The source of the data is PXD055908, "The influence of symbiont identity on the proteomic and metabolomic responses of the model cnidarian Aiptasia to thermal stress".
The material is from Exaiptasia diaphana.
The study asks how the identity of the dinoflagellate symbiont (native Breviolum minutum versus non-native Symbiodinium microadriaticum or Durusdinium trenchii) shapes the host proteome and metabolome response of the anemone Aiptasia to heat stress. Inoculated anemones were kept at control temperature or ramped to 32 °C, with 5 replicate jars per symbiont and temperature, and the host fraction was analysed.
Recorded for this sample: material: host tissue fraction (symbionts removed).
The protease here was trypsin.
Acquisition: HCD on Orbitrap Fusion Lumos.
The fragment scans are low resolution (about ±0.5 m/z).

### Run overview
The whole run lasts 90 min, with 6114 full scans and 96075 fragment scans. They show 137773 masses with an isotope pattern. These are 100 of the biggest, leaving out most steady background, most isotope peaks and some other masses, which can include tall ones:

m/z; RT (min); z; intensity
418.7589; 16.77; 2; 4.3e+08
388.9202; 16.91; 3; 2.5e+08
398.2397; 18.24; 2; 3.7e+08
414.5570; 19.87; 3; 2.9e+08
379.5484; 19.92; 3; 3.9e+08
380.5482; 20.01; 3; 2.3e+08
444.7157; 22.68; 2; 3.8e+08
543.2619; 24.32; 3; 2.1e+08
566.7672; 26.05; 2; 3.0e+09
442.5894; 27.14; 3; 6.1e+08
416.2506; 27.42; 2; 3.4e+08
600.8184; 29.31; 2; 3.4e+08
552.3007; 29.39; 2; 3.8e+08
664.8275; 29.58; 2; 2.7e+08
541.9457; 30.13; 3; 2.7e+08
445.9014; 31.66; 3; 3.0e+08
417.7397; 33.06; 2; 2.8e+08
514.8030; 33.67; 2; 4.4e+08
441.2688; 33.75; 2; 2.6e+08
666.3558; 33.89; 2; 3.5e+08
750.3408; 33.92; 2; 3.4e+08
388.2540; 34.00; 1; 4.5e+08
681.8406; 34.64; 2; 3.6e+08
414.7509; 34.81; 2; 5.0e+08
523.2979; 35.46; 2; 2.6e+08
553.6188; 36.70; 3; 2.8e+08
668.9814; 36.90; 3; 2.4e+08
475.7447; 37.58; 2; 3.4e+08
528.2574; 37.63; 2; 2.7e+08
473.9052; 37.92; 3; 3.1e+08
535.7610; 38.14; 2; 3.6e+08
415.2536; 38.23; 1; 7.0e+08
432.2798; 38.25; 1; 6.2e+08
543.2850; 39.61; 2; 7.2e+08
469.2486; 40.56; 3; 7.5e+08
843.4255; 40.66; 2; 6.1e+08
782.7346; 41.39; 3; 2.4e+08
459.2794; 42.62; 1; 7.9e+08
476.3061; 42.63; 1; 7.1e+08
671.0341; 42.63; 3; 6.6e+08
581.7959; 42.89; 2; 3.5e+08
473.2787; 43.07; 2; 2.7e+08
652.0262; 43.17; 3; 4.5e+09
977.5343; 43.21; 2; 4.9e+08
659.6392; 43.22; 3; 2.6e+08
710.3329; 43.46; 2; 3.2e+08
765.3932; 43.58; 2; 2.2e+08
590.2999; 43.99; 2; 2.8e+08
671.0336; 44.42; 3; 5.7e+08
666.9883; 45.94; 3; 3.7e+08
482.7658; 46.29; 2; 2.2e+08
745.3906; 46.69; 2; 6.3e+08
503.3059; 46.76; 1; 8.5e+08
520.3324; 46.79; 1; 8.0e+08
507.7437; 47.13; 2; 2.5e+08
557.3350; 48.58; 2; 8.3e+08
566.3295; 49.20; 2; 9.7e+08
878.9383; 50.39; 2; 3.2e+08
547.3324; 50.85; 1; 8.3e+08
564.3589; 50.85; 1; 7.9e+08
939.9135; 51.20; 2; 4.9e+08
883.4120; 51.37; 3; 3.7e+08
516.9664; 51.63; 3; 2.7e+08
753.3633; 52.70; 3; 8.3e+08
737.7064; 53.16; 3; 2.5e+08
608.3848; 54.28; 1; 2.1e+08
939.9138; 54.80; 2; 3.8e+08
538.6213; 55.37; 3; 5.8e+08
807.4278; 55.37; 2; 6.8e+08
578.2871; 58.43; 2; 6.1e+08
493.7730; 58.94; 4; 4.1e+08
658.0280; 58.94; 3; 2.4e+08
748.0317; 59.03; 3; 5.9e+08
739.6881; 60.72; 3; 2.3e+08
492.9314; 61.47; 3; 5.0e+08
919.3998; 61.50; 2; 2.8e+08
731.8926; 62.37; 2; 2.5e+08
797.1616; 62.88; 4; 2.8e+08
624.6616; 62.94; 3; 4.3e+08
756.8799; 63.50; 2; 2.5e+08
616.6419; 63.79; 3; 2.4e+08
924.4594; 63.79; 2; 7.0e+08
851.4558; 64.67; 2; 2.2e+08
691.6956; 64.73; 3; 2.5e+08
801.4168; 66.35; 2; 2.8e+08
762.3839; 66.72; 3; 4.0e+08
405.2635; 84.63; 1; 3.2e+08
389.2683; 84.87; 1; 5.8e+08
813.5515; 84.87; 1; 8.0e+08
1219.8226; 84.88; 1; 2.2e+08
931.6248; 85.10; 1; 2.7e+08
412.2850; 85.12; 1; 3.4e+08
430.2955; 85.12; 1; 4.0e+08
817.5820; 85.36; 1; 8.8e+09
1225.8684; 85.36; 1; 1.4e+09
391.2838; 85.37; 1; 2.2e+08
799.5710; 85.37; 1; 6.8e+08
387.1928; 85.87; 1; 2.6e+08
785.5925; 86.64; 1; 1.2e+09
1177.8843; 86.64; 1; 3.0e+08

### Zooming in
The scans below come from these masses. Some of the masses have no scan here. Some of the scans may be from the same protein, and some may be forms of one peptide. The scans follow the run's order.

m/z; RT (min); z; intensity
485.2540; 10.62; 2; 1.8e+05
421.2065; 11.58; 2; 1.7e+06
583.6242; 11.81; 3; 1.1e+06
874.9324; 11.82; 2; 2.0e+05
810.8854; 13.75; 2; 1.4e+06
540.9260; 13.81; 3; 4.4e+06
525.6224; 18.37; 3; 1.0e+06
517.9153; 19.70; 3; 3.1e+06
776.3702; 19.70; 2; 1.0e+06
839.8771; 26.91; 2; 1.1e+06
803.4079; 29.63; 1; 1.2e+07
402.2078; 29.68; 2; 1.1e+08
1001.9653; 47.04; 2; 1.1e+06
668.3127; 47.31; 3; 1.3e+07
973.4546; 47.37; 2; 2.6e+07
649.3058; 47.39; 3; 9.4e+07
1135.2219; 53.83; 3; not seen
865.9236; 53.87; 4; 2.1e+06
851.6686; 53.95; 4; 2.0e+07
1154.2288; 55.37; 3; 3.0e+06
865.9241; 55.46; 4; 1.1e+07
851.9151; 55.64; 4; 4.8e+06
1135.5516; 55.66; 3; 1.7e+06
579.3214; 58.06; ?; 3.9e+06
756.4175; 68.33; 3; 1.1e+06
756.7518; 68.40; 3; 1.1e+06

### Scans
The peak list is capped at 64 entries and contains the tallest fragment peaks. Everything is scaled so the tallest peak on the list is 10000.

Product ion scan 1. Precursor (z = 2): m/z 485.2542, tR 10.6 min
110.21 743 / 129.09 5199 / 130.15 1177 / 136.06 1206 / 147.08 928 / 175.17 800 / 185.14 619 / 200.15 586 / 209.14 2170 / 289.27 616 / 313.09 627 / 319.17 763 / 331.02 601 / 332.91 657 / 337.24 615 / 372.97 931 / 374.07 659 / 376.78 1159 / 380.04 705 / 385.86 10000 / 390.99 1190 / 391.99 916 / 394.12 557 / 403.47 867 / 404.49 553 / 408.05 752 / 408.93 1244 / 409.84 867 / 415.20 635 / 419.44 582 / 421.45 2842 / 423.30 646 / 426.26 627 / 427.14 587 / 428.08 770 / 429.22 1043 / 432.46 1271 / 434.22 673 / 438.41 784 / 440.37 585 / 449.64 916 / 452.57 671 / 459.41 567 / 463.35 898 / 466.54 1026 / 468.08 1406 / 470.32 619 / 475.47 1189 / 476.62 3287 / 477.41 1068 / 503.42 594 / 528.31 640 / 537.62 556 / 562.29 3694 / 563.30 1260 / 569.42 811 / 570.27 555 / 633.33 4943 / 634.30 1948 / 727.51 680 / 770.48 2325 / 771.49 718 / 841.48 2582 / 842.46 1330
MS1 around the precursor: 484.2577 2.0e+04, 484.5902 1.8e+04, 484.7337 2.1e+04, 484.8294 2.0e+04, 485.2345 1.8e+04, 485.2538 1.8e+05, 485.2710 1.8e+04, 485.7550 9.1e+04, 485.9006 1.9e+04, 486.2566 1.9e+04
Call: KAHASWGGR (confident, 99%)
Ion assignments:
110.21  H immonium
175.17  y1
200.15  b2
289.27  y3
319.17  b3-H2O
337.24  b3
385.86  y7++
421.45  y8++
476.62  precursor-H2O++
562.29  y5
563.30  y5 iso1
633.33  y6
634.30  y6 iso1
770.48  y7
771.49  y7 iso1
841.48  y8
842.46  y8 iso1

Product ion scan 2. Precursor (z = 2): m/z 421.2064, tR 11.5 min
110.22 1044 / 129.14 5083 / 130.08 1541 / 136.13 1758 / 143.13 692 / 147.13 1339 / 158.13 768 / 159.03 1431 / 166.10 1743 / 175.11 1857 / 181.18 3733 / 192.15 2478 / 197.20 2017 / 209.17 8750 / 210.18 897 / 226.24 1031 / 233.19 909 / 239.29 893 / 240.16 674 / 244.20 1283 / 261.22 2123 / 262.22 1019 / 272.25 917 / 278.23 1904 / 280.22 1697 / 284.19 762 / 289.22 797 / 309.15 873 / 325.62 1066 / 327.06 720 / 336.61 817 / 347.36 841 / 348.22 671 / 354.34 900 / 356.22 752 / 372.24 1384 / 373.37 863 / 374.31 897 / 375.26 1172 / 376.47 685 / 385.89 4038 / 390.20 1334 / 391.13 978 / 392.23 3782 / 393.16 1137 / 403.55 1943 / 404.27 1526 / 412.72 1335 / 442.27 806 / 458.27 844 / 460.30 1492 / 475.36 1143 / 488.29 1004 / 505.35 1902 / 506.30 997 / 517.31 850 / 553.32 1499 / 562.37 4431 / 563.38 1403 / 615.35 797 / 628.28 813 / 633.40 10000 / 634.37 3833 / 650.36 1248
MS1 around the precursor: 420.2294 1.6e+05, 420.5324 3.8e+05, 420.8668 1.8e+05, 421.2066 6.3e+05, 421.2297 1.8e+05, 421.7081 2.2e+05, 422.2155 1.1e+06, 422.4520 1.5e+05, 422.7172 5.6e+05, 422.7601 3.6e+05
Against scan 1, the neutral mass is about 128.10 Da lighter. Recurring here: scan 1's y1, y3, y5, y6 and y7++. Shifted by that mass: scan 1's b3 to 209.17 (b2 here).
Call: AHASWGGR (probable, 95%)
Ion assignments:
110.22  H immonium
158.13  y1-NH3
175.11  y1
181.18  a2
209.17  b2
280.22  b3
289.22  y3
385.89  y7++
458.27  y4-NH3
475.36  y4
553.32  b5
562.37  y5
563.38  y5 iso1
615.35  y6-H2O
633.40  y6
634.37  y6 iso1

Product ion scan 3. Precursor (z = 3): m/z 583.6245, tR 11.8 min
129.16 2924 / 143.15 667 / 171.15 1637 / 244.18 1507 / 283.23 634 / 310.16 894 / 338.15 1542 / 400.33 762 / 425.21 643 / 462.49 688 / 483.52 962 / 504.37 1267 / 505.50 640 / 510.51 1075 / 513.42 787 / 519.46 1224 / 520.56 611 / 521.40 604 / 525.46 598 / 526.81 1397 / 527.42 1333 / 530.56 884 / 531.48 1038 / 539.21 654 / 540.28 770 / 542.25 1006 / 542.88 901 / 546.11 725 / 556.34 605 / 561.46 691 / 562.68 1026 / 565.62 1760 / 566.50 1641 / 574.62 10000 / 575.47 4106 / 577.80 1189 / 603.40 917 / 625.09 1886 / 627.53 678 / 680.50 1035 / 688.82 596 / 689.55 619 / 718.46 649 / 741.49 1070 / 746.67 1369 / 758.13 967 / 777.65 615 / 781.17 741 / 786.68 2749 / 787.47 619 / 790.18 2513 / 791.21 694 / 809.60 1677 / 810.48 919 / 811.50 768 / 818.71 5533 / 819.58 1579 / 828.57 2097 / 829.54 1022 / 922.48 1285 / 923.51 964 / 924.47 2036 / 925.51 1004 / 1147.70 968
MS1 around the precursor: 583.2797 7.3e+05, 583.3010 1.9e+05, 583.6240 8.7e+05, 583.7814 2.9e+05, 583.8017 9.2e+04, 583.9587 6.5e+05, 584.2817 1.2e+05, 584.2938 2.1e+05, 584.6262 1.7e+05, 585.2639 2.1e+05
Call: LGSDQTPGKM(+15.99)DVSNRK (confident, 98%)
Ion assignments:
129.16  y1-H2O
143.15  a2
171.15  b2
400.33  y3-NH3
504.37  y4
546.11  y15+++
574.62  y10++
577.80  precursor-H2O+++
603.40  y5
625.09  y11++
688.82  y12++
718.46  y6
746.67  y13++
790.18  y14++
809.60  y15-H2O++
818.71  y15++
1147.70  y10

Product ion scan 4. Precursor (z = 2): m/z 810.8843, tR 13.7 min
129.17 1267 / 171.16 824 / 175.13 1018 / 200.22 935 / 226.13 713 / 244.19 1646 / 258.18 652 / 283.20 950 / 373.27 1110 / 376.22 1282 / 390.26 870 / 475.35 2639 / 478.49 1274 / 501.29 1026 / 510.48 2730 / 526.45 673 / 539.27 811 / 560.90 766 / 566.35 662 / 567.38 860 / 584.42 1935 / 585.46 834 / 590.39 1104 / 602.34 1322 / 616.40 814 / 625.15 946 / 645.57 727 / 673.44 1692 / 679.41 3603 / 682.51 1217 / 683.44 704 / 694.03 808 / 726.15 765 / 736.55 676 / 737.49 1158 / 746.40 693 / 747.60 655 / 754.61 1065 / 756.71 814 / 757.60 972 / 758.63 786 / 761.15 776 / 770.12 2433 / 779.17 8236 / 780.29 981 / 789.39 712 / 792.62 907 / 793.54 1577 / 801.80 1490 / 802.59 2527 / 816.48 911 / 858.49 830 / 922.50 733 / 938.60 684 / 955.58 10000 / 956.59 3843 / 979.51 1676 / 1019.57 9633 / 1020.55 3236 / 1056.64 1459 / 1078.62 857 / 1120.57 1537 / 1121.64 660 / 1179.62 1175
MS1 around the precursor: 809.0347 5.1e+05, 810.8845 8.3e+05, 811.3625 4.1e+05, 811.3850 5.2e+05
Against scan 3, the neutral mass is about 128.10 Da lighter. Shared peaks include that scan's b2. Shifted by that mass, divided by the ion's charge: that scan's y4 to 376.22 (y3 here), y5 to 475.35 (y4 here), y6 to 590.39 (y5 here), y10 to 1019.57 (y9 here), y10++ to 510.48 (y9++ here).
Call: LGSDQTPGKM(+15.99)DVSNR (confident, 99%)
Ion assignments:
171.16  b2
175.13  y1
258.18  b3
373.27  b4
376.22  y3
475.35  y4
501.29  b5
510.48  y9++
560.90  y10++
584.42  b6-H2O
585.46  b6-H2O iso1
590.39  y5
602.34  b6
625.15  y11++
726.15  y13++
737.49  y6
754.61  y14++
801.80  precursor-H2O++
922.50  y8
1019.57  y9
1020.55  y9 iso1
1120.57  y10
1121.64  y10 iso1

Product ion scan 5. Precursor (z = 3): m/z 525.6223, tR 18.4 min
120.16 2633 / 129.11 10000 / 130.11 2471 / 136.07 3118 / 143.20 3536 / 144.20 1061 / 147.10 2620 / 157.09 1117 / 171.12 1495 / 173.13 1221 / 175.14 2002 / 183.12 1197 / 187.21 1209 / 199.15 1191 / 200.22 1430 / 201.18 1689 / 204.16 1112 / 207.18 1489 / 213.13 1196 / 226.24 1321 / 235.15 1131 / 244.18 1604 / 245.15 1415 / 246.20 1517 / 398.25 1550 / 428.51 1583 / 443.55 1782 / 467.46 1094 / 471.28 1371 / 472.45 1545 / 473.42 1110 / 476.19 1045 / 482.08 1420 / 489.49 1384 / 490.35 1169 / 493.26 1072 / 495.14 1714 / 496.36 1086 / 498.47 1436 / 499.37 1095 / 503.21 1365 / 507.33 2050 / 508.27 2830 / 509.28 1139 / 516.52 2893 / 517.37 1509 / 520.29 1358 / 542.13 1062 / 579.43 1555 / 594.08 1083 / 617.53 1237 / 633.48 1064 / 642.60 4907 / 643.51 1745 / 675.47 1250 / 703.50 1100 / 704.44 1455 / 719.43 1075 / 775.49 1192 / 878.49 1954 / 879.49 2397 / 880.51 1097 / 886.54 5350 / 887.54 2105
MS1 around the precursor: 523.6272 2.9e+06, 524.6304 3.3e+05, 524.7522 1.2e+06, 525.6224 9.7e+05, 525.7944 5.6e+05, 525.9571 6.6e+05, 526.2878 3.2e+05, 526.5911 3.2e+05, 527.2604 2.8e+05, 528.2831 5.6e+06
Call: KYPTAKPGVEESLR (possible, 60%)
Ion assignments:
136.07  Y immonium
157.09  y1-H2O
175.14  y1
594.08  y11++
633.48  y5 or y12-H2O++
642.60  y12++
886.54  y8
887.54  y8 iso1

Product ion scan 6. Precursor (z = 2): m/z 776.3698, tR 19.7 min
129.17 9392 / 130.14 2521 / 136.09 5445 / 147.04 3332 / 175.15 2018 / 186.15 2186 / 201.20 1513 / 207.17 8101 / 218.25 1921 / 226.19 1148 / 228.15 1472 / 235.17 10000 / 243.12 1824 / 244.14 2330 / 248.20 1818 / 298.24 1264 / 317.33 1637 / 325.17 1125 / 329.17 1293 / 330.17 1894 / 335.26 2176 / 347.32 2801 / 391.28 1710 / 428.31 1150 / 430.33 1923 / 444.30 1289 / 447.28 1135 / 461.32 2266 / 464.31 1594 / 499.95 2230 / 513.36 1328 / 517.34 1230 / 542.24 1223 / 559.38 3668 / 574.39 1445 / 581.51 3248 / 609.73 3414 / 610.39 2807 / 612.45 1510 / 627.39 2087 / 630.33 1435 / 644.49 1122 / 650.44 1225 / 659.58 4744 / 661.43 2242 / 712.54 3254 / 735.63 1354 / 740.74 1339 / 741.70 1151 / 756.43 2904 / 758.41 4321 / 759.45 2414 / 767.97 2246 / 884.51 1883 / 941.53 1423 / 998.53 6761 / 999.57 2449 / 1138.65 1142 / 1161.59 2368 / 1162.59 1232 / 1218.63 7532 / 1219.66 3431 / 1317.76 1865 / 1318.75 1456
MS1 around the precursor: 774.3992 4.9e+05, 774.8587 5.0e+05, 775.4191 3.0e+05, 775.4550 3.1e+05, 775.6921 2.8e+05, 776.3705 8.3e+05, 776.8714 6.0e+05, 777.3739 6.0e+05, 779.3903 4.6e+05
Call: AYVGYGGKEYESTK (confident, 99%)
Ion assignments:
129.17  y1-H2O
136.09  Y immonium
147.04  y1
207.17  a2
235.17  b2
248.20  y2
335.26  y3
391.28  b4
447.28  y4-NH3
464.31  y4
499.95  y9++
581.51  y10++
609.73  y11++ or b11++
627.39  y5
650.44  b7-H2O or y12-H2O++
659.58  y12++
756.43  y6
884.51  y7
941.53  y8
998.53  y9
999.57  y9 iso1
1161.59  y10
1162.59  y10 iso1
1218.63  y11
1219.66  y11 iso1
1317.76  y12
1318.75  y12 iso1

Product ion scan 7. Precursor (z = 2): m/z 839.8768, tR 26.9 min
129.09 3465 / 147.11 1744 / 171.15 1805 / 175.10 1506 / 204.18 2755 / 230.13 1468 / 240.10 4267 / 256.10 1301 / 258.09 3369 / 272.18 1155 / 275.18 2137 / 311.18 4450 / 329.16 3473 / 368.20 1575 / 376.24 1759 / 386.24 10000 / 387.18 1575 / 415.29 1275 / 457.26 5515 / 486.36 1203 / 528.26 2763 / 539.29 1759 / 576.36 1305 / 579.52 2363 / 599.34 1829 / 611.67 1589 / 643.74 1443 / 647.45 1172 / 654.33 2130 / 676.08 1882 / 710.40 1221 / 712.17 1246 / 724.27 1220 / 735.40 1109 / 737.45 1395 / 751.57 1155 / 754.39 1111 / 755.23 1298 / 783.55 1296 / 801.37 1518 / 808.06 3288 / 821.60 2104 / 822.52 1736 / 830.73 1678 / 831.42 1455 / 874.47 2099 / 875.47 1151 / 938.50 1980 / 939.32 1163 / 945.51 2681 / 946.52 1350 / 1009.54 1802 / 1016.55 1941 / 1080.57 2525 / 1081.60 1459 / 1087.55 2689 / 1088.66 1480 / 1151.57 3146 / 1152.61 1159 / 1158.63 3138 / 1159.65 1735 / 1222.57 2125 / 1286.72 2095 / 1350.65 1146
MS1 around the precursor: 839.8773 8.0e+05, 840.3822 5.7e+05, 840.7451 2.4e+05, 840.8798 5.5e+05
Call: (+42.01)-AGSAGAAAAAHM(+15.99)DYTAGK (confident, 99%)
Ion assignments:
129.09  y1-H2O
147.11  y1
171.15  b2
204.18  y2
230.13  a3
240.10  b3-H2O
258.09  b3
275.18  y3
311.18  b4-H2O
329.16  b4
368.20  b5-H2O
376.24  y4
386.24  b5
387.18  b5 iso1
457.26  b6
528.26  b7
539.29  y5
576.36  y11++
599.34  b8
647.45  y13++
654.33  y6
676.08  y14++
783.55  y17++
801.37  y7
938.50  y8
939.32  y8 iso1
1009.54  y9
1080.57  y10
1081.60  y10 iso1
1151.57  y11
1152.61  y11 iso1
1222.57  y12
1350.65  y14

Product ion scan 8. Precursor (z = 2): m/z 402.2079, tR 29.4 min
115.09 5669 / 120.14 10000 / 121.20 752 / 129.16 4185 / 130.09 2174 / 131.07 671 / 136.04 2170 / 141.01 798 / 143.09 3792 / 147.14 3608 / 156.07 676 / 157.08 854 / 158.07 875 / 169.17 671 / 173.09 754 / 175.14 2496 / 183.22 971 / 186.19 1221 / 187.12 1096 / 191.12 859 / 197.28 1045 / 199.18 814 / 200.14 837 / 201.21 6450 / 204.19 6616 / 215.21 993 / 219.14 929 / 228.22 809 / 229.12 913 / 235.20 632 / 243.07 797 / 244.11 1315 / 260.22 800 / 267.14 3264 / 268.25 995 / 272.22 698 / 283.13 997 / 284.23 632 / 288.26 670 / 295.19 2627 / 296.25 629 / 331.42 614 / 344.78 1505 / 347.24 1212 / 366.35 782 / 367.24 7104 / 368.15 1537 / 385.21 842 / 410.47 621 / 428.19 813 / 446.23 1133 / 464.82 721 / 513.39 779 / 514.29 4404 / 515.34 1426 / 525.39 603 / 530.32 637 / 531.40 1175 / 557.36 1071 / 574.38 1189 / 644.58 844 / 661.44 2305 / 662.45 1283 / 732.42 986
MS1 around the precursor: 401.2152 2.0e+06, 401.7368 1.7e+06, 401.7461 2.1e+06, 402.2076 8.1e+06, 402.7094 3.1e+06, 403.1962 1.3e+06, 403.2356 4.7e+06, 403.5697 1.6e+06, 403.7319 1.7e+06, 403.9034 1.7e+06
Call: AAFFYGK (probable, 95%)
Ion assignments:
115.09  a2
120.14  F immonium
129.16  y1-H2O
136.04  Y immonium
143.09  b2
147.14  y1
186.19  y2-H2O
204.19  y2
272.22  b3-H2O
331.42  y5++
367.24  y3
368.15  y3 iso1
514.29  y4
515.34  y4 iso1
661.44  y5
662.45  y5 iso1
732.42  y6

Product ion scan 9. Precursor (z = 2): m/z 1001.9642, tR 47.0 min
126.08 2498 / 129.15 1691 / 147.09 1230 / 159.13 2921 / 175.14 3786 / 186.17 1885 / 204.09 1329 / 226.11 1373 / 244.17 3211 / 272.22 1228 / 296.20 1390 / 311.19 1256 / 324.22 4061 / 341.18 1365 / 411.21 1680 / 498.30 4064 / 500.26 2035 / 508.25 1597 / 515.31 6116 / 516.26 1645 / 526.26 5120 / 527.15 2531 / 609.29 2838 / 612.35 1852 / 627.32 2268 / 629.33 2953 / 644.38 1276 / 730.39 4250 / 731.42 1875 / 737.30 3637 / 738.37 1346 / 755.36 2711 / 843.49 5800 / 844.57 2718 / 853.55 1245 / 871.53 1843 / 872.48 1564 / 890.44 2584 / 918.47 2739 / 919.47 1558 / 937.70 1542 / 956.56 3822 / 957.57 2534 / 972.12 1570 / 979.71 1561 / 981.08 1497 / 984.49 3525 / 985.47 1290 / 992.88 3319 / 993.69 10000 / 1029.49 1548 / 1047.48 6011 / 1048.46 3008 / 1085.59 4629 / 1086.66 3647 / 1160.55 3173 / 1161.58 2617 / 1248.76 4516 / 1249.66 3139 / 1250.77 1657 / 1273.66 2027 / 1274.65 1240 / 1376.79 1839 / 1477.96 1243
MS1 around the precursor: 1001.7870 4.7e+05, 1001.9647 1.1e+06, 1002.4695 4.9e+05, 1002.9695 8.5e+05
Call: (+57.02)-EHSDTQYEILTNPGWR (possible, 60%) or EH(+57.02)SDTQYEILTNPGWR (unlikely, 15%)
Ion assignments (first sequence):
175.14  y1
296.20  a2
324.22  b2
411.21  b3
498.30  y4-NH3 or a4
508.25  b4-H2O
515.31  y4
516.26  y4 iso1
526.26  b4
609.29  b5-H2O
612.35  y5-NH3
627.32  b5
629.33  y5
730.39  y6
731.42  y6 iso1
737.30  b6-H2O
755.36  b6
843.49  y7
844.57  y7 iso1
890.44  a7
918.47  b7
919.47  b7 iso1
956.56  y8
957.57  y8 iso1
992.88  precursor-H2O++
1029.49  b8-H2O
1047.48  b8
1048.46  b8 iso1
1085.59  y9
1086.66  y9 iso1
1160.55  b9
1161.58  b9 iso1
1248.76  y10
1249.66  y10 iso1
1273.66  b10
1274.65  b10 iso1
1376.79  y11

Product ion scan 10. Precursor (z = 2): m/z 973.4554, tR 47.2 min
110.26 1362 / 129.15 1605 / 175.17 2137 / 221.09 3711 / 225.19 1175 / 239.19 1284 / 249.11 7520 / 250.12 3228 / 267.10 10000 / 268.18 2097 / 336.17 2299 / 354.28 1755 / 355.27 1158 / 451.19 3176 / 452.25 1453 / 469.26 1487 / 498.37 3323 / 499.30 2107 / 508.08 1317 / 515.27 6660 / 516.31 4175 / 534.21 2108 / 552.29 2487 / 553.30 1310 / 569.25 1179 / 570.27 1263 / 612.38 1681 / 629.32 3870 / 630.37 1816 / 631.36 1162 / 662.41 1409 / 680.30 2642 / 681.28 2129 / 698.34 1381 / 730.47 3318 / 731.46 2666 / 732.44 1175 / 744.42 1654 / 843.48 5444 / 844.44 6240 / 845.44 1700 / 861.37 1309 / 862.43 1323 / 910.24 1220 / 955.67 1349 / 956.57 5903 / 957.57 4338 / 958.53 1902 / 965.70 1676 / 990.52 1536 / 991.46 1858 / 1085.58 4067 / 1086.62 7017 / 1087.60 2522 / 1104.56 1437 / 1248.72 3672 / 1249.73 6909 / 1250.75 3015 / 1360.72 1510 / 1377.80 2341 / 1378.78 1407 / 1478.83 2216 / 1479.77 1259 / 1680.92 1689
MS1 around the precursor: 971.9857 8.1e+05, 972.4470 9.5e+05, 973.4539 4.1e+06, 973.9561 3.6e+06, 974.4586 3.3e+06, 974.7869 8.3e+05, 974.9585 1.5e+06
Call: EHSDTQYEILTNPGWR (confident, 99%)
Ion assignments:
110.26  H immonium
175.17  y1
239.19  a2
249.11  b2-H2O
267.10  b2
336.17  b3-H2O
354.28  b3
451.19  b4-H2O
469.26  b4
515.27  y4
552.29  b5-H2O or b9++
570.27  b5
612.38  y5-NH3
629.32  y5
630.37  y5 iso1
680.30  b6-H2O
698.34  b6
730.47  y6
843.48  y7
861.37  b7
956.57  y8
957.57  y8 iso1
990.52  b8
1085.58  y9
1248.72  y10

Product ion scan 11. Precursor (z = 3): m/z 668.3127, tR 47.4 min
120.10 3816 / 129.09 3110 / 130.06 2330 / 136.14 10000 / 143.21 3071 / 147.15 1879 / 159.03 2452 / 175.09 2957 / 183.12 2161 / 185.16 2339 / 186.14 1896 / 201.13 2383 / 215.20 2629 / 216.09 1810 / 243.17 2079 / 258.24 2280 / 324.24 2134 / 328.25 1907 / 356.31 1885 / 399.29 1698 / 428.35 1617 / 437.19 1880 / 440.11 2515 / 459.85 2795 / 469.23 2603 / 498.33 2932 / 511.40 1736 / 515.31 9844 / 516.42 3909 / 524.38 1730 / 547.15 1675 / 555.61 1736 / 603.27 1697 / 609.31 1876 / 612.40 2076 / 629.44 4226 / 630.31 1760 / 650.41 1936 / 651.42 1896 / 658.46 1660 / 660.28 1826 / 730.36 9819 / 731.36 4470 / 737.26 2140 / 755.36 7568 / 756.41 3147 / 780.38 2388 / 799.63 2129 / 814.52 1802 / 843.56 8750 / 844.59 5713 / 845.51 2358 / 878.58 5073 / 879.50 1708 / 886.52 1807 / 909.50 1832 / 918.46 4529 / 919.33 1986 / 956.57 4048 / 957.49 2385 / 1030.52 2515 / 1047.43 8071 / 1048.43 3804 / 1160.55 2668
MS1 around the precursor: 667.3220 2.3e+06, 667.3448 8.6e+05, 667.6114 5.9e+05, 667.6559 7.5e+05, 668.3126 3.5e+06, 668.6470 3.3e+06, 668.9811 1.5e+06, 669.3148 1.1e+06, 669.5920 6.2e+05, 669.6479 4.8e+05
Compared with scan 10, the neutral mass is about 57.02 Da heavier. Recurring here: scan 10's y1, y4, y5, y6, y7 and y8. Shifted by that mass: that scan's b2 to 324.24, b6 to 755.36, b7 to 918.46, b8 to 1047.43.
Call: EH(+57.02)SDTQYEILTNPGWR (possible, 55%) or (+57.02)-EHSDTQYEILTNPGWR (unlikely, 10%) or E(+57.02)HSDTQYEILTNPGWR (unlikely, 5%)
Ion assignments (first sequence):
136.14  Y immonium
159.03  W immonium
175.09  y1
258.24  y4++
324.24  b2
459.85  b7++
515.31  y4
516.42  y4 iso1
524.38  b8++
609.31  b5-H2O
629.44  y5
630.31  y5 iso1
730.36  y6
731.36  y6 iso1
737.26  b6-H2O
755.36  b6
756.41  b6 iso1
843.56  y7
844.59  y7 iso1
918.46  b7
919.33  b7 iso1
956.57  y8
957.49  y8 iso1
1047.43  b8
1048.43  b8 iso1
1160.55  b9

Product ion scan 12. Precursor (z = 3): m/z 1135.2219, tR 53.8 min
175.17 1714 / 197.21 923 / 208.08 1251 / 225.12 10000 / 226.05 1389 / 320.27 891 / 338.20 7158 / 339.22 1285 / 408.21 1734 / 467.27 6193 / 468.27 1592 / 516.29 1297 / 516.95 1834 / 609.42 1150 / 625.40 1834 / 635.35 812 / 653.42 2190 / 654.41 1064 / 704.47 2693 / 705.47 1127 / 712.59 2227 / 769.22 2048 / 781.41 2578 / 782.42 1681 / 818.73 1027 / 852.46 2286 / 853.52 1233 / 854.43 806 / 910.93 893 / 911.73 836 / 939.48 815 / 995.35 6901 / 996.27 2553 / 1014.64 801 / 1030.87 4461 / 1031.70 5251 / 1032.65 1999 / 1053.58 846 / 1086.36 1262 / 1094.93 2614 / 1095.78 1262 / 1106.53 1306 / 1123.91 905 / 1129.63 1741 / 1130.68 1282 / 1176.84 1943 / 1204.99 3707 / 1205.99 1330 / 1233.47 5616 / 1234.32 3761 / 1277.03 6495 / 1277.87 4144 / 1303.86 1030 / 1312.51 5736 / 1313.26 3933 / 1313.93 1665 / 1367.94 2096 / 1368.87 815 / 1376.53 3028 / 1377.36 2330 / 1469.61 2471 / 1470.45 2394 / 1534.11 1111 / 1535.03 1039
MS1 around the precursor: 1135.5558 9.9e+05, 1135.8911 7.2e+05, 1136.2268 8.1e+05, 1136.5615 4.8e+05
Call: SHLEWQASGGYQAPANAVLGGYDNGRPVYVAR (confident, 99%)
Ion assignments:
175.17  y1
197.21  a2
225.12  b2
320.27  b3-H2O
338.20  b3
467.27  b4
468.27  b4 iso1
516.29  y9++
635.35  b5-H2O
653.42  b5
654.41  b5 iso1
704.47  y6
705.47  y6 iso1
712.59  y13++
769.22  y14++
781.41  b6
782.42  b6 iso1
818.73  y15++
852.46  b7
853.52  b7 iso1
910.93  y17++
939.48  b8
995.35  y19++
1030.87  y20++
1031.70  y9
1032.65  y9 iso1
1053.58  b10
1094.93  y21++
1106.53  y31+++
1204.99  y23++
1233.47  y24++
1277.03  y25++
1312.51  y26++
1376.53  y27++
1469.61  y28++
1534.11  y29++

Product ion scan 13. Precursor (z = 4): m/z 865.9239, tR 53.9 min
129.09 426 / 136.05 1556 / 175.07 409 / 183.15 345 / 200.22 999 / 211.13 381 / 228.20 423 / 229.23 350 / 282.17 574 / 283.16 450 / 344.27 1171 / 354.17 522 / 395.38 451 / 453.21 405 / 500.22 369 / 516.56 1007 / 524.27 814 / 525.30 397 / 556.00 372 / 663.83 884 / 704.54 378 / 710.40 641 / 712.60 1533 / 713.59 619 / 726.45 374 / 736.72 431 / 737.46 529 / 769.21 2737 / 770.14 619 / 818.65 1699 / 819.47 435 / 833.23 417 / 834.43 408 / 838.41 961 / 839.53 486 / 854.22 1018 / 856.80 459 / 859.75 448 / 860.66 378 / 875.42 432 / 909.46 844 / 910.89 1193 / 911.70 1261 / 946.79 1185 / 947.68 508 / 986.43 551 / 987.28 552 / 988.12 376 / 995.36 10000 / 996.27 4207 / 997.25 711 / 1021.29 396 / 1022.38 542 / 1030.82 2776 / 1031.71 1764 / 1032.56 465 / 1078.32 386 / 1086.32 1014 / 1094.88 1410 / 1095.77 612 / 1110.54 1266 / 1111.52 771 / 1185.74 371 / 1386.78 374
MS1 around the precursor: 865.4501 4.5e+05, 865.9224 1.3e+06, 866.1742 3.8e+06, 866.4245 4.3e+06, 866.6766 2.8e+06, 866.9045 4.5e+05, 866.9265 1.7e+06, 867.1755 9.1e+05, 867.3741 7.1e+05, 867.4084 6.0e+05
Call: SH(+57.02)LEWQASGGYQAPANAVLGGYDNGRPVYVAR (unlikely, 35%) or (+57.02)-SHLEWQASGGYQAPANAVLGGYDNGRPVYVAR (unlikely, 35%)
Ion assignments (first sequence):
136.05  Y immonium
175.07  y1
228.20  y2-H2O
282.17  b2
395.38  b3
516.56  y9++
524.27  b4
663.83  y19+++
704.54  y6
710.40  b5
712.60  y13++
769.21  y14++
818.65  y15++
838.41  b6
839.53  b6 iso1
854.22  y16++
909.46  b7
910.89  y17++
946.79  y18++
995.36  y19++
1030.82  y20++
1094.88  y21++
1110.54  b10
1111.52  b10 iso1

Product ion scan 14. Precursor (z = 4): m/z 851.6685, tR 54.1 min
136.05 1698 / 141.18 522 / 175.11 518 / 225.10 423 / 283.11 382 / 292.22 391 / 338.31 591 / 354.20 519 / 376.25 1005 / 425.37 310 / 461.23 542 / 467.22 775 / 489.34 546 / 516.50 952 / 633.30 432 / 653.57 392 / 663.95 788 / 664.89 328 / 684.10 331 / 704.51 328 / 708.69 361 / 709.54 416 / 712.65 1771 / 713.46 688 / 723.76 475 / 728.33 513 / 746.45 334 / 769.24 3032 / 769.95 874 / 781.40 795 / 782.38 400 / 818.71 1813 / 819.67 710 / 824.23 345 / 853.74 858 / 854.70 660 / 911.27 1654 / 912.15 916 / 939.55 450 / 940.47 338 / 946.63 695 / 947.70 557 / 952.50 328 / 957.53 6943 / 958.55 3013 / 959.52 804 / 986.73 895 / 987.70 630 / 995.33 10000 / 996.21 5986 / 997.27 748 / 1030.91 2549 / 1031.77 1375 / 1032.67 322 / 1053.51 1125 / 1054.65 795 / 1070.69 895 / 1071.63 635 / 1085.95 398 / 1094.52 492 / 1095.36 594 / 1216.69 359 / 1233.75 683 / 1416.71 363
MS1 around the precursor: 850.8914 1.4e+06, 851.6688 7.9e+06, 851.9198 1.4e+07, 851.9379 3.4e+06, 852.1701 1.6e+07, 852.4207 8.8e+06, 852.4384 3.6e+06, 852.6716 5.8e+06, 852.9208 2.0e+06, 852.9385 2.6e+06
The same neutral mass as scan 12, at another charge and at about the same time. The peaks in common include that scan's y9++, y13++, y14++, y15++, y17++, y19++, y20++ and y21++.
Call: SHLEWQASGGYQAPANAVLGGYDNGRPVYVAR (confident, 99%)
Ion assignments:
136.05  Y immonium
175.11  y1
225.10  b2
338.31  b3
467.22  b4
516.50  y9++
704.51  y6
712.65  y13++
769.24  y14++
781.40  b6
782.38  b6 iso1
818.71  y15++
853.74  y16++
911.27  y17++
939.55  b8
940.47  b8 iso1
946.63  y18++
995.33  y19++
1030.91  y20++
1053.51  b10
1054.65  b10 iso1
1094.52  y21++
1216.69  b11

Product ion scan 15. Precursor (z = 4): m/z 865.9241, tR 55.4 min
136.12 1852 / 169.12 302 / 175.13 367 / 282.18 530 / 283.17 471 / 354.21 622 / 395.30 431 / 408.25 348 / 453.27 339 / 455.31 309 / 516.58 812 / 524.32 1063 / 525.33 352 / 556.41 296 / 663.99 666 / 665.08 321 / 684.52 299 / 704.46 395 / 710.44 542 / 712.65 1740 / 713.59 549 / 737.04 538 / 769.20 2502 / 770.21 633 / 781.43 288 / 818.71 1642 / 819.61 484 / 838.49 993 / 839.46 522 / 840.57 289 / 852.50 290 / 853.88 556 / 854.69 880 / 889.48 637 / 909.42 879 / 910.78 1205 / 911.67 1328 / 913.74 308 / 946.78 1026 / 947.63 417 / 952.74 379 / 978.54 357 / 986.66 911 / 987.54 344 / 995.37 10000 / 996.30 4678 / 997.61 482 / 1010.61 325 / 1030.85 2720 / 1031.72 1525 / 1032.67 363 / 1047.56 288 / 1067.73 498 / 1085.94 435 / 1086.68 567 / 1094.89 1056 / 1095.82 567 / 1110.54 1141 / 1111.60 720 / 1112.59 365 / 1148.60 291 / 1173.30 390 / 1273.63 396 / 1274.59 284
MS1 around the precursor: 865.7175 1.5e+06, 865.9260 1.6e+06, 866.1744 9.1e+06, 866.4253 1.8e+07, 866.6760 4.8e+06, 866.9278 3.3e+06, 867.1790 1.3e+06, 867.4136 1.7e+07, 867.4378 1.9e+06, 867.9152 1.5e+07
Call: SH(+57.02)LEWQASGGYQAPANAVLGGYDNGRPVYVAR (unlikely, 35%) or (+57.02)-SHLEWQASGGYQAPANAVLGGYDNGRPVYVAR (unlikely, 35%)
Ion assignments (first sequence):
136.12  Y immonium
175.13  y1
282.18  b2
395.30  b3
455.31  b7++
516.58  y9++
524.32  b4
525.33  b4 iso1
704.46  y6
710.44  b5
712.65  y13++
737.04  b13++
769.20  y14++
818.71  y15++
838.49  b6
839.46  b6 iso1
909.42  b7
910.78  y17++
946.78  y18++
978.54  b8-H2O
995.37  y19++
1030.85  y20++
1094.89  y21++
1110.54  b10
1111.60  b10 iso1
1273.63  b11
1274.59  b11 iso1

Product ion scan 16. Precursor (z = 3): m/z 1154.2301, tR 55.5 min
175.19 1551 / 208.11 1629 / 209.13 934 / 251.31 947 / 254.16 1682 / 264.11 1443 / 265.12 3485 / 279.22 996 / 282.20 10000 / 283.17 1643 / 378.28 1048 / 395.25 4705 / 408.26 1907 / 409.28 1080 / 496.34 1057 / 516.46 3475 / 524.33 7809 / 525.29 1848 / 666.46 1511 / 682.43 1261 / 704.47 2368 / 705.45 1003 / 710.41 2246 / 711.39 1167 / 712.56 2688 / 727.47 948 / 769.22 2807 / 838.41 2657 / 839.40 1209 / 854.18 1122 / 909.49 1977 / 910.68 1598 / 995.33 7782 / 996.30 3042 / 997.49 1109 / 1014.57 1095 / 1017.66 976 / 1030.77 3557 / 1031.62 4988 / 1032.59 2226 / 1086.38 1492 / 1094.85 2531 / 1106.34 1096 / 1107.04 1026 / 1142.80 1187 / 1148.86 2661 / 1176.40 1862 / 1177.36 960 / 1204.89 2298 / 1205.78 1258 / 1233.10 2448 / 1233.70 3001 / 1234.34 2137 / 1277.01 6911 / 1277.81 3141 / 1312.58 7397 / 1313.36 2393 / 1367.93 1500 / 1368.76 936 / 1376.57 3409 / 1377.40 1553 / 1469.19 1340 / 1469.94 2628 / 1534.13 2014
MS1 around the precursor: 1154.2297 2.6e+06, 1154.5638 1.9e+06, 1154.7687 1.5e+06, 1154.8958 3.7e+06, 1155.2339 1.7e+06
Relative to scan 14, the neutral mass is about 57.02 Da heavier. Recurring here: scan 14's y6, y9++, y13++, y14++, y16++, y19++, y20++ and y21++. Shifted by that mass: scan 14's b2 to 282.20, b3 to 395.25, b4 to 524.33, b6 to 838.41.
Call: (+57.02)-SHLEWQASGGYQAPANAVLGGYDNGRPVYVAR (possible, 55%) or SH(+57.02)LEWQASGGYQAPANAVLGGYDNGRPVYVAR (unlikely, 15%)
Ion assignments (first sequence):
175.19  y1
254.16  a2
264.11  b2-H2O
282.20  b2
395.25  b3
496.34  a4
516.46  y9++
524.33  b4
525.29  b4 iso1
682.43  a5
704.47  y6
705.45  y6 iso1
710.41  b5
711.39  b5 iso1
712.56  y13++
769.22  y14++
838.41  b6
839.40  b6 iso1
854.18  y16++
909.49  b7
995.33  y19++
1014.57  y9-NH3
1030.77  y20++
1031.62  y9
1032.59  y9 iso1
1094.85  y21++
1106.34  y31+++
1176.40  y22++
1204.89  y23++
1233.10  y24++
1277.01  y25++
1312.58  y26++
1376.57  y27++
1469.19  y28++
1534.13  y29++

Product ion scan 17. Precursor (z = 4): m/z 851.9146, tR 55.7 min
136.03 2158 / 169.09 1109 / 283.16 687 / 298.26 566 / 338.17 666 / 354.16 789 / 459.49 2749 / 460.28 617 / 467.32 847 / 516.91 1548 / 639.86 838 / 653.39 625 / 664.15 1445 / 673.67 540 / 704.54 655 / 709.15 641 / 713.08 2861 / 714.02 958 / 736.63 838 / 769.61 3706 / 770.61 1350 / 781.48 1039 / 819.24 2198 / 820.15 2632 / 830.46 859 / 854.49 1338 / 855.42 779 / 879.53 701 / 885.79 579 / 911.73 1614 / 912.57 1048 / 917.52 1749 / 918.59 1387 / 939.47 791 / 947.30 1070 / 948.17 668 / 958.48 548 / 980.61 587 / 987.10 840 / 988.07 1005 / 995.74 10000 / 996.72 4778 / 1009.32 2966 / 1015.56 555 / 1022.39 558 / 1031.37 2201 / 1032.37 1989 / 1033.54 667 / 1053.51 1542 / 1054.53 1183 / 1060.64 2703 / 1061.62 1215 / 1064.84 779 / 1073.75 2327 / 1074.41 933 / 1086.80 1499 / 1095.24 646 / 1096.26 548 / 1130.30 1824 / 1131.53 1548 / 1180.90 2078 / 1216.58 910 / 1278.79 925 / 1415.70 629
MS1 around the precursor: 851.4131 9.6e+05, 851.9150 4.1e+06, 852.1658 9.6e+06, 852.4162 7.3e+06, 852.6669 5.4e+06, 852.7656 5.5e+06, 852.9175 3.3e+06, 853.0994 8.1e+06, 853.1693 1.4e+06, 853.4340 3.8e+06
Against scan 14, the neutral mass is about 0.98 Da heavier. Shared peaks include scan 14's b11, y6, y9++, y13++, y14++, y17++, y19++ and y20++.
Call: SHLEWQASGGYQAPANAVLGGYDN(+0.98)GRPVYVAR (confident, 98%)
Ion assignments:
136.03  Y immonium
338.17  b3
459.49  y8++
467.32  b4
516.91  y9++
653.39  b5
664.15  y19+++ or b12-H2O++
704.54  y6
713.08  y13++
769.61  y14++
781.48  b6
819.24  y15++
854.49  y16++
911.73  y17++
917.52  y8
939.47  b8
947.30  y18++
995.74  y19++
1015.56  y9-NH3
1031.37  y20++
1053.51  b10
1054.53  b10 iso1
1095.24  y21++
1216.58  b11
1415.70  b13

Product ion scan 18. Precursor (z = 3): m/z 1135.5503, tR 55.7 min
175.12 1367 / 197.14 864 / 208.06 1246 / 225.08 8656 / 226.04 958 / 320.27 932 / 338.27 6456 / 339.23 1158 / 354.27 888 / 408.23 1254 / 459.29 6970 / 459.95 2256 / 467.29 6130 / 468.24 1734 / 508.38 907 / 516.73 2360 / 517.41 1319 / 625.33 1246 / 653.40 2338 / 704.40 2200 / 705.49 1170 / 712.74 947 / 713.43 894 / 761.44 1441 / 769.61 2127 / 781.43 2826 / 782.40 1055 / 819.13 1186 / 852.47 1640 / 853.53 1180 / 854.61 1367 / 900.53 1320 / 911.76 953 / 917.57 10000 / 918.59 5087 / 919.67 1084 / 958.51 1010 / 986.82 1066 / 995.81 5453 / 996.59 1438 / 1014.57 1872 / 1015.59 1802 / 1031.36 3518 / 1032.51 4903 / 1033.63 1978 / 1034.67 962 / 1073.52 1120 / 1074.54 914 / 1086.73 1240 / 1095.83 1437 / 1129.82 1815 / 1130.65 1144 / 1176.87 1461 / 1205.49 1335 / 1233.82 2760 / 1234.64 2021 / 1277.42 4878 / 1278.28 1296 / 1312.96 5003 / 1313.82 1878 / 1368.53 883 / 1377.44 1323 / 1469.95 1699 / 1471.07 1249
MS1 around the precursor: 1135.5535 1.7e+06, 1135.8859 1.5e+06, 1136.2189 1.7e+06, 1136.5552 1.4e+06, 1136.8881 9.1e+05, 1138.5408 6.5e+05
The same neutral mass as scan 17, at another charge and at about the same time. The peaks in common include scan 17's y8, y8++, y14++, y15++, y16++, y17++, y19++ and y20++.
Call: SHLEWQASGGYQAPANAVLGGYDN(+0.98)GRPVYVAR (confident, 99%)
Ion assignments:
175.12  y1
197.14  a2
225.08  b2
320.27  b3-H2O
338.27  b3
459.29  y8++
467.29  b4
468.24  b4 iso1
508.38  y4
625.33  a5
653.40  b5
704.40  y6
705.49  y6 iso1
769.61  y14++
781.43  b6
782.40  b6 iso1
819.13  y15++
852.47  b7
854.61  y16++
900.53  y8-NH3
911.76  y17++
917.57  y8
918.59  y8 iso1
995.81  y19++
1014.57  y9-H2O
1031.36  y20++
1032.51  y9
1033.63  y9 iso1
1176.87  y22++
1205.49  y23++
1233.82  y24++
1277.42  y25++
1312.96  y26++
1469.95  y28++

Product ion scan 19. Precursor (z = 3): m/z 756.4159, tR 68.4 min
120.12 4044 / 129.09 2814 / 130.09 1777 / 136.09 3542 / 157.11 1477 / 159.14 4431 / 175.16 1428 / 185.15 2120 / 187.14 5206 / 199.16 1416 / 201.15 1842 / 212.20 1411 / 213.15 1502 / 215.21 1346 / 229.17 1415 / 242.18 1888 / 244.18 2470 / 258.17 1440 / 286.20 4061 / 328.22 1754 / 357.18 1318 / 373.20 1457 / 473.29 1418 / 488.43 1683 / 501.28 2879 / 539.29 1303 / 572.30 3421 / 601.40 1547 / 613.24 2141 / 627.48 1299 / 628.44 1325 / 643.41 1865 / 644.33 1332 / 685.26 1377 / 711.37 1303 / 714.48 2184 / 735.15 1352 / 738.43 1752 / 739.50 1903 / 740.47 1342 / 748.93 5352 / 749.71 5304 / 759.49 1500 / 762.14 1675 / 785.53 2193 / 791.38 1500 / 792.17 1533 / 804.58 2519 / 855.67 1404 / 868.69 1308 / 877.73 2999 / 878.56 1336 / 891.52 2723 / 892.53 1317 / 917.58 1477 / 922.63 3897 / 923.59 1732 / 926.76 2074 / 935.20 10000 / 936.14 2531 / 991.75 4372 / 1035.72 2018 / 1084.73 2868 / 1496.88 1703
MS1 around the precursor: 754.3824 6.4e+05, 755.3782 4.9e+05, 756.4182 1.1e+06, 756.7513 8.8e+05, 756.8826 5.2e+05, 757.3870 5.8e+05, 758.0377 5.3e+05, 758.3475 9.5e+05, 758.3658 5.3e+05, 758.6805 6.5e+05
Call: SVVLDGAEPNSYIHALLIISR (confident, 99%)
Ion assignments:
136.09  Y immonium
157.11  y1-H2O
159.14  a2
175.16  y1
187.14  b2
244.18  y2-H2O
258.17  a3
286.20  b3
488.43  y4
601.40  y5
643.41  y11++
714.48  y6
748.93  y13++
785.53  y7
804.58  y14-H2O++
877.73  y16++
922.63  y8
923.59  y8 iso1
935.20  y17++
991.75  y18++
1035.72  y9
1496.88  y13

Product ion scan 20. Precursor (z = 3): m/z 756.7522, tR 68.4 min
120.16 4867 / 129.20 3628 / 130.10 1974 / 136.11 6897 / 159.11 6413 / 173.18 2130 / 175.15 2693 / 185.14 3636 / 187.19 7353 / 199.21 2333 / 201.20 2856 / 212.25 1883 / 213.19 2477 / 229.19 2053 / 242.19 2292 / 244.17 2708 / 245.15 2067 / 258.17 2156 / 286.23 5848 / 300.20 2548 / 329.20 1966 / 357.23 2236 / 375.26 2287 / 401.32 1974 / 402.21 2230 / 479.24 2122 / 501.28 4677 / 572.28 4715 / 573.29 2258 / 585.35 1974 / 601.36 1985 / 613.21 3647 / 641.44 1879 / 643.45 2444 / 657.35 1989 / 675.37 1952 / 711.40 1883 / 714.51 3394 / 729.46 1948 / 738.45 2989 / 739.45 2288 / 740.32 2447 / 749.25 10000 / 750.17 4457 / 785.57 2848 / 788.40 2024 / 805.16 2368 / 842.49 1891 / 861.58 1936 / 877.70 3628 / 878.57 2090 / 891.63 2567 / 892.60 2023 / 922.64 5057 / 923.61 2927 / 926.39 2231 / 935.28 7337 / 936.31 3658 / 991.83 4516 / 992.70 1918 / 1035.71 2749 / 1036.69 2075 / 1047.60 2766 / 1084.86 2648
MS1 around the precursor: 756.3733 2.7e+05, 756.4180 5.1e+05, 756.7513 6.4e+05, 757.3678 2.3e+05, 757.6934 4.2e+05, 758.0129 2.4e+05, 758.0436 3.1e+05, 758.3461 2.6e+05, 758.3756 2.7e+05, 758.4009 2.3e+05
Call: SVVLDGAEPNSYIHALLIISR at M+1 (confident, 99%)
Ion assignments:
136.11  Y immonium
159.11  a2
175.15  y1
187.19  b2
244.17  y2-H2O
286.23  b3
357.23  y3-H2O
375.26  y3
601.36  y5
643.45  y11++
714.51  y6
749.25  y13++
785.57  y7
877.70  y16++
922.64  y8
923.61  y8 iso1
935.28  y17++
991.83  y18++
1035.71  y9
1036.69  y9 iso1

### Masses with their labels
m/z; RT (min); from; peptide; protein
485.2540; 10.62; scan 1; KAHASWGGR; Uncharacterized protein (A0A913Y0X3)
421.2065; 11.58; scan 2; AHASWGGR; Uncharacterized protein (A0A913Y0X3)
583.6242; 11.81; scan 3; LGSDQTPGKM(+15.99)DVSNRK; Uncharacterized protein (A0A913Y0X3)
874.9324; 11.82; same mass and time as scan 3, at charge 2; LGSDQTPGKM(+15.99)DVSNRK; Uncharacterized protein (A0A913Y0X3)
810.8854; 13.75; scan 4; LGSDQTPGKM(+15.99)DVSNR; Uncharacterized protein (A0A913Y0X3)
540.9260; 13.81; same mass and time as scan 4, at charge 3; LGSDQTPGKM(+15.99)DVSNR; Uncharacterized protein (A0A913Y0X3)
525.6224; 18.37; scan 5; KYPTAKPGVEESLR (uncertain); Uncharacterized protein (A0A913X6Z8), if the peptide is right
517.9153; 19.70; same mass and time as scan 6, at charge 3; AYVGYGGKEYESTK; Uncharacterized protein (A0A913Y0X3)
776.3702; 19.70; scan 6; AYVGYGGKEYESTK; Uncharacterized protein (A0A913Y0X3)
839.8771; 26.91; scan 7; (+42.01)-AGSAGAAAAAHM(+15.99)DYTAGK; Uncharacterized protein (A0A913X6Z8)
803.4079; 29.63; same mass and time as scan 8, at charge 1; AAFFYGK; Uncharacterized protein (A0A913Y0X3)
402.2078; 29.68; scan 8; AAFFYGK; Uncharacterized protein (A0A913Y0X3)
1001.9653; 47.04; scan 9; (+57.02)-EHSDTQYEILTNPGWR (uncertain); Uncharacterized protein (A0A913Y0X3), if the peptide is right
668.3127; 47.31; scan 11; EH(+57.02)SDTQYEILTNPGWR (uncertain); Uncharacterized protein (A0A913Y0X3), if the peptide is right
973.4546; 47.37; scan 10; EHSDTQYEILTNPGWR; Uncharacterized protein (A0A913Y0X3)
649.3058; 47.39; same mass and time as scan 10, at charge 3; EHSDTQYEILTNPGWR; Uncharacterized protein (A0A913Y0X3)
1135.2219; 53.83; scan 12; SHLEWQASGGYQAPANAVLGGYDNGRPVYVAR; Uncharacterized protein (A0A913Y0X3)
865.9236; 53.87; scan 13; SH(+57.02)LEWQASGGYQAPANAVLGGYDNGRPVYVAR (only a guess); Uncharacterized protein (A0A913Y0X3), if the peptide is right
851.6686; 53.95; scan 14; SHLEWQASGGYQAPANAVLGGYDNGRPVYVAR; Uncharacterized protein (A0A913Y0X3)
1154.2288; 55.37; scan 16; (+57.02)-SHLEWQASGGYQAPANAVLGGYDNGRPVYVAR (uncertain); Uncharacterized protein (A0A913Y0X3), if the peptide is right
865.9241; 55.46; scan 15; SH(+57.02)LEWQASGGYQAPANAVLGGYDNGRPVYVAR (only a guess); Uncharacterized protein (A0A913Y0X3), if the peptide is right
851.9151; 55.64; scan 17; SHLEWQASGGYQAPANAVLGGYDN(+0.98)GRPVYVAR; Uncharacterized protein (A0A913Y0X3)
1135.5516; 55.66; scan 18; SHLEWQASGGYQAPANAVLGGYDN(+0.98)GRPVYVAR; Uncharacterized protein (A0A913Y0X3)
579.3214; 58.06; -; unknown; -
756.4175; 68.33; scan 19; SVVLDGAEPNSYIHALLIISR; Uncharacterized protein (A0A913X6Z8)
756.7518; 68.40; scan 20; SVVLDGAEPNSYIHALLIISR at M+1; Uncharacterized protein (A0A913X6Z8)

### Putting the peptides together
- Scans 1, 2, 3, 4, 6, 8, 10, 12, 14, 17 and 18: 8 peptides of Uncharacterized protein (A0A913Y0X3). These scans cover residues 65-136 and 149-169 of its 208 residues. Scans 9, 11, 13, 15 and 16 may belong here too.
- Scans 7, 19 and 20: 2 peptides of Uncharacterized protein (A0A913X6Z8). These scans cover residues 2-19 and 200-220 of its 266 residues. Scan 5 may belong here too.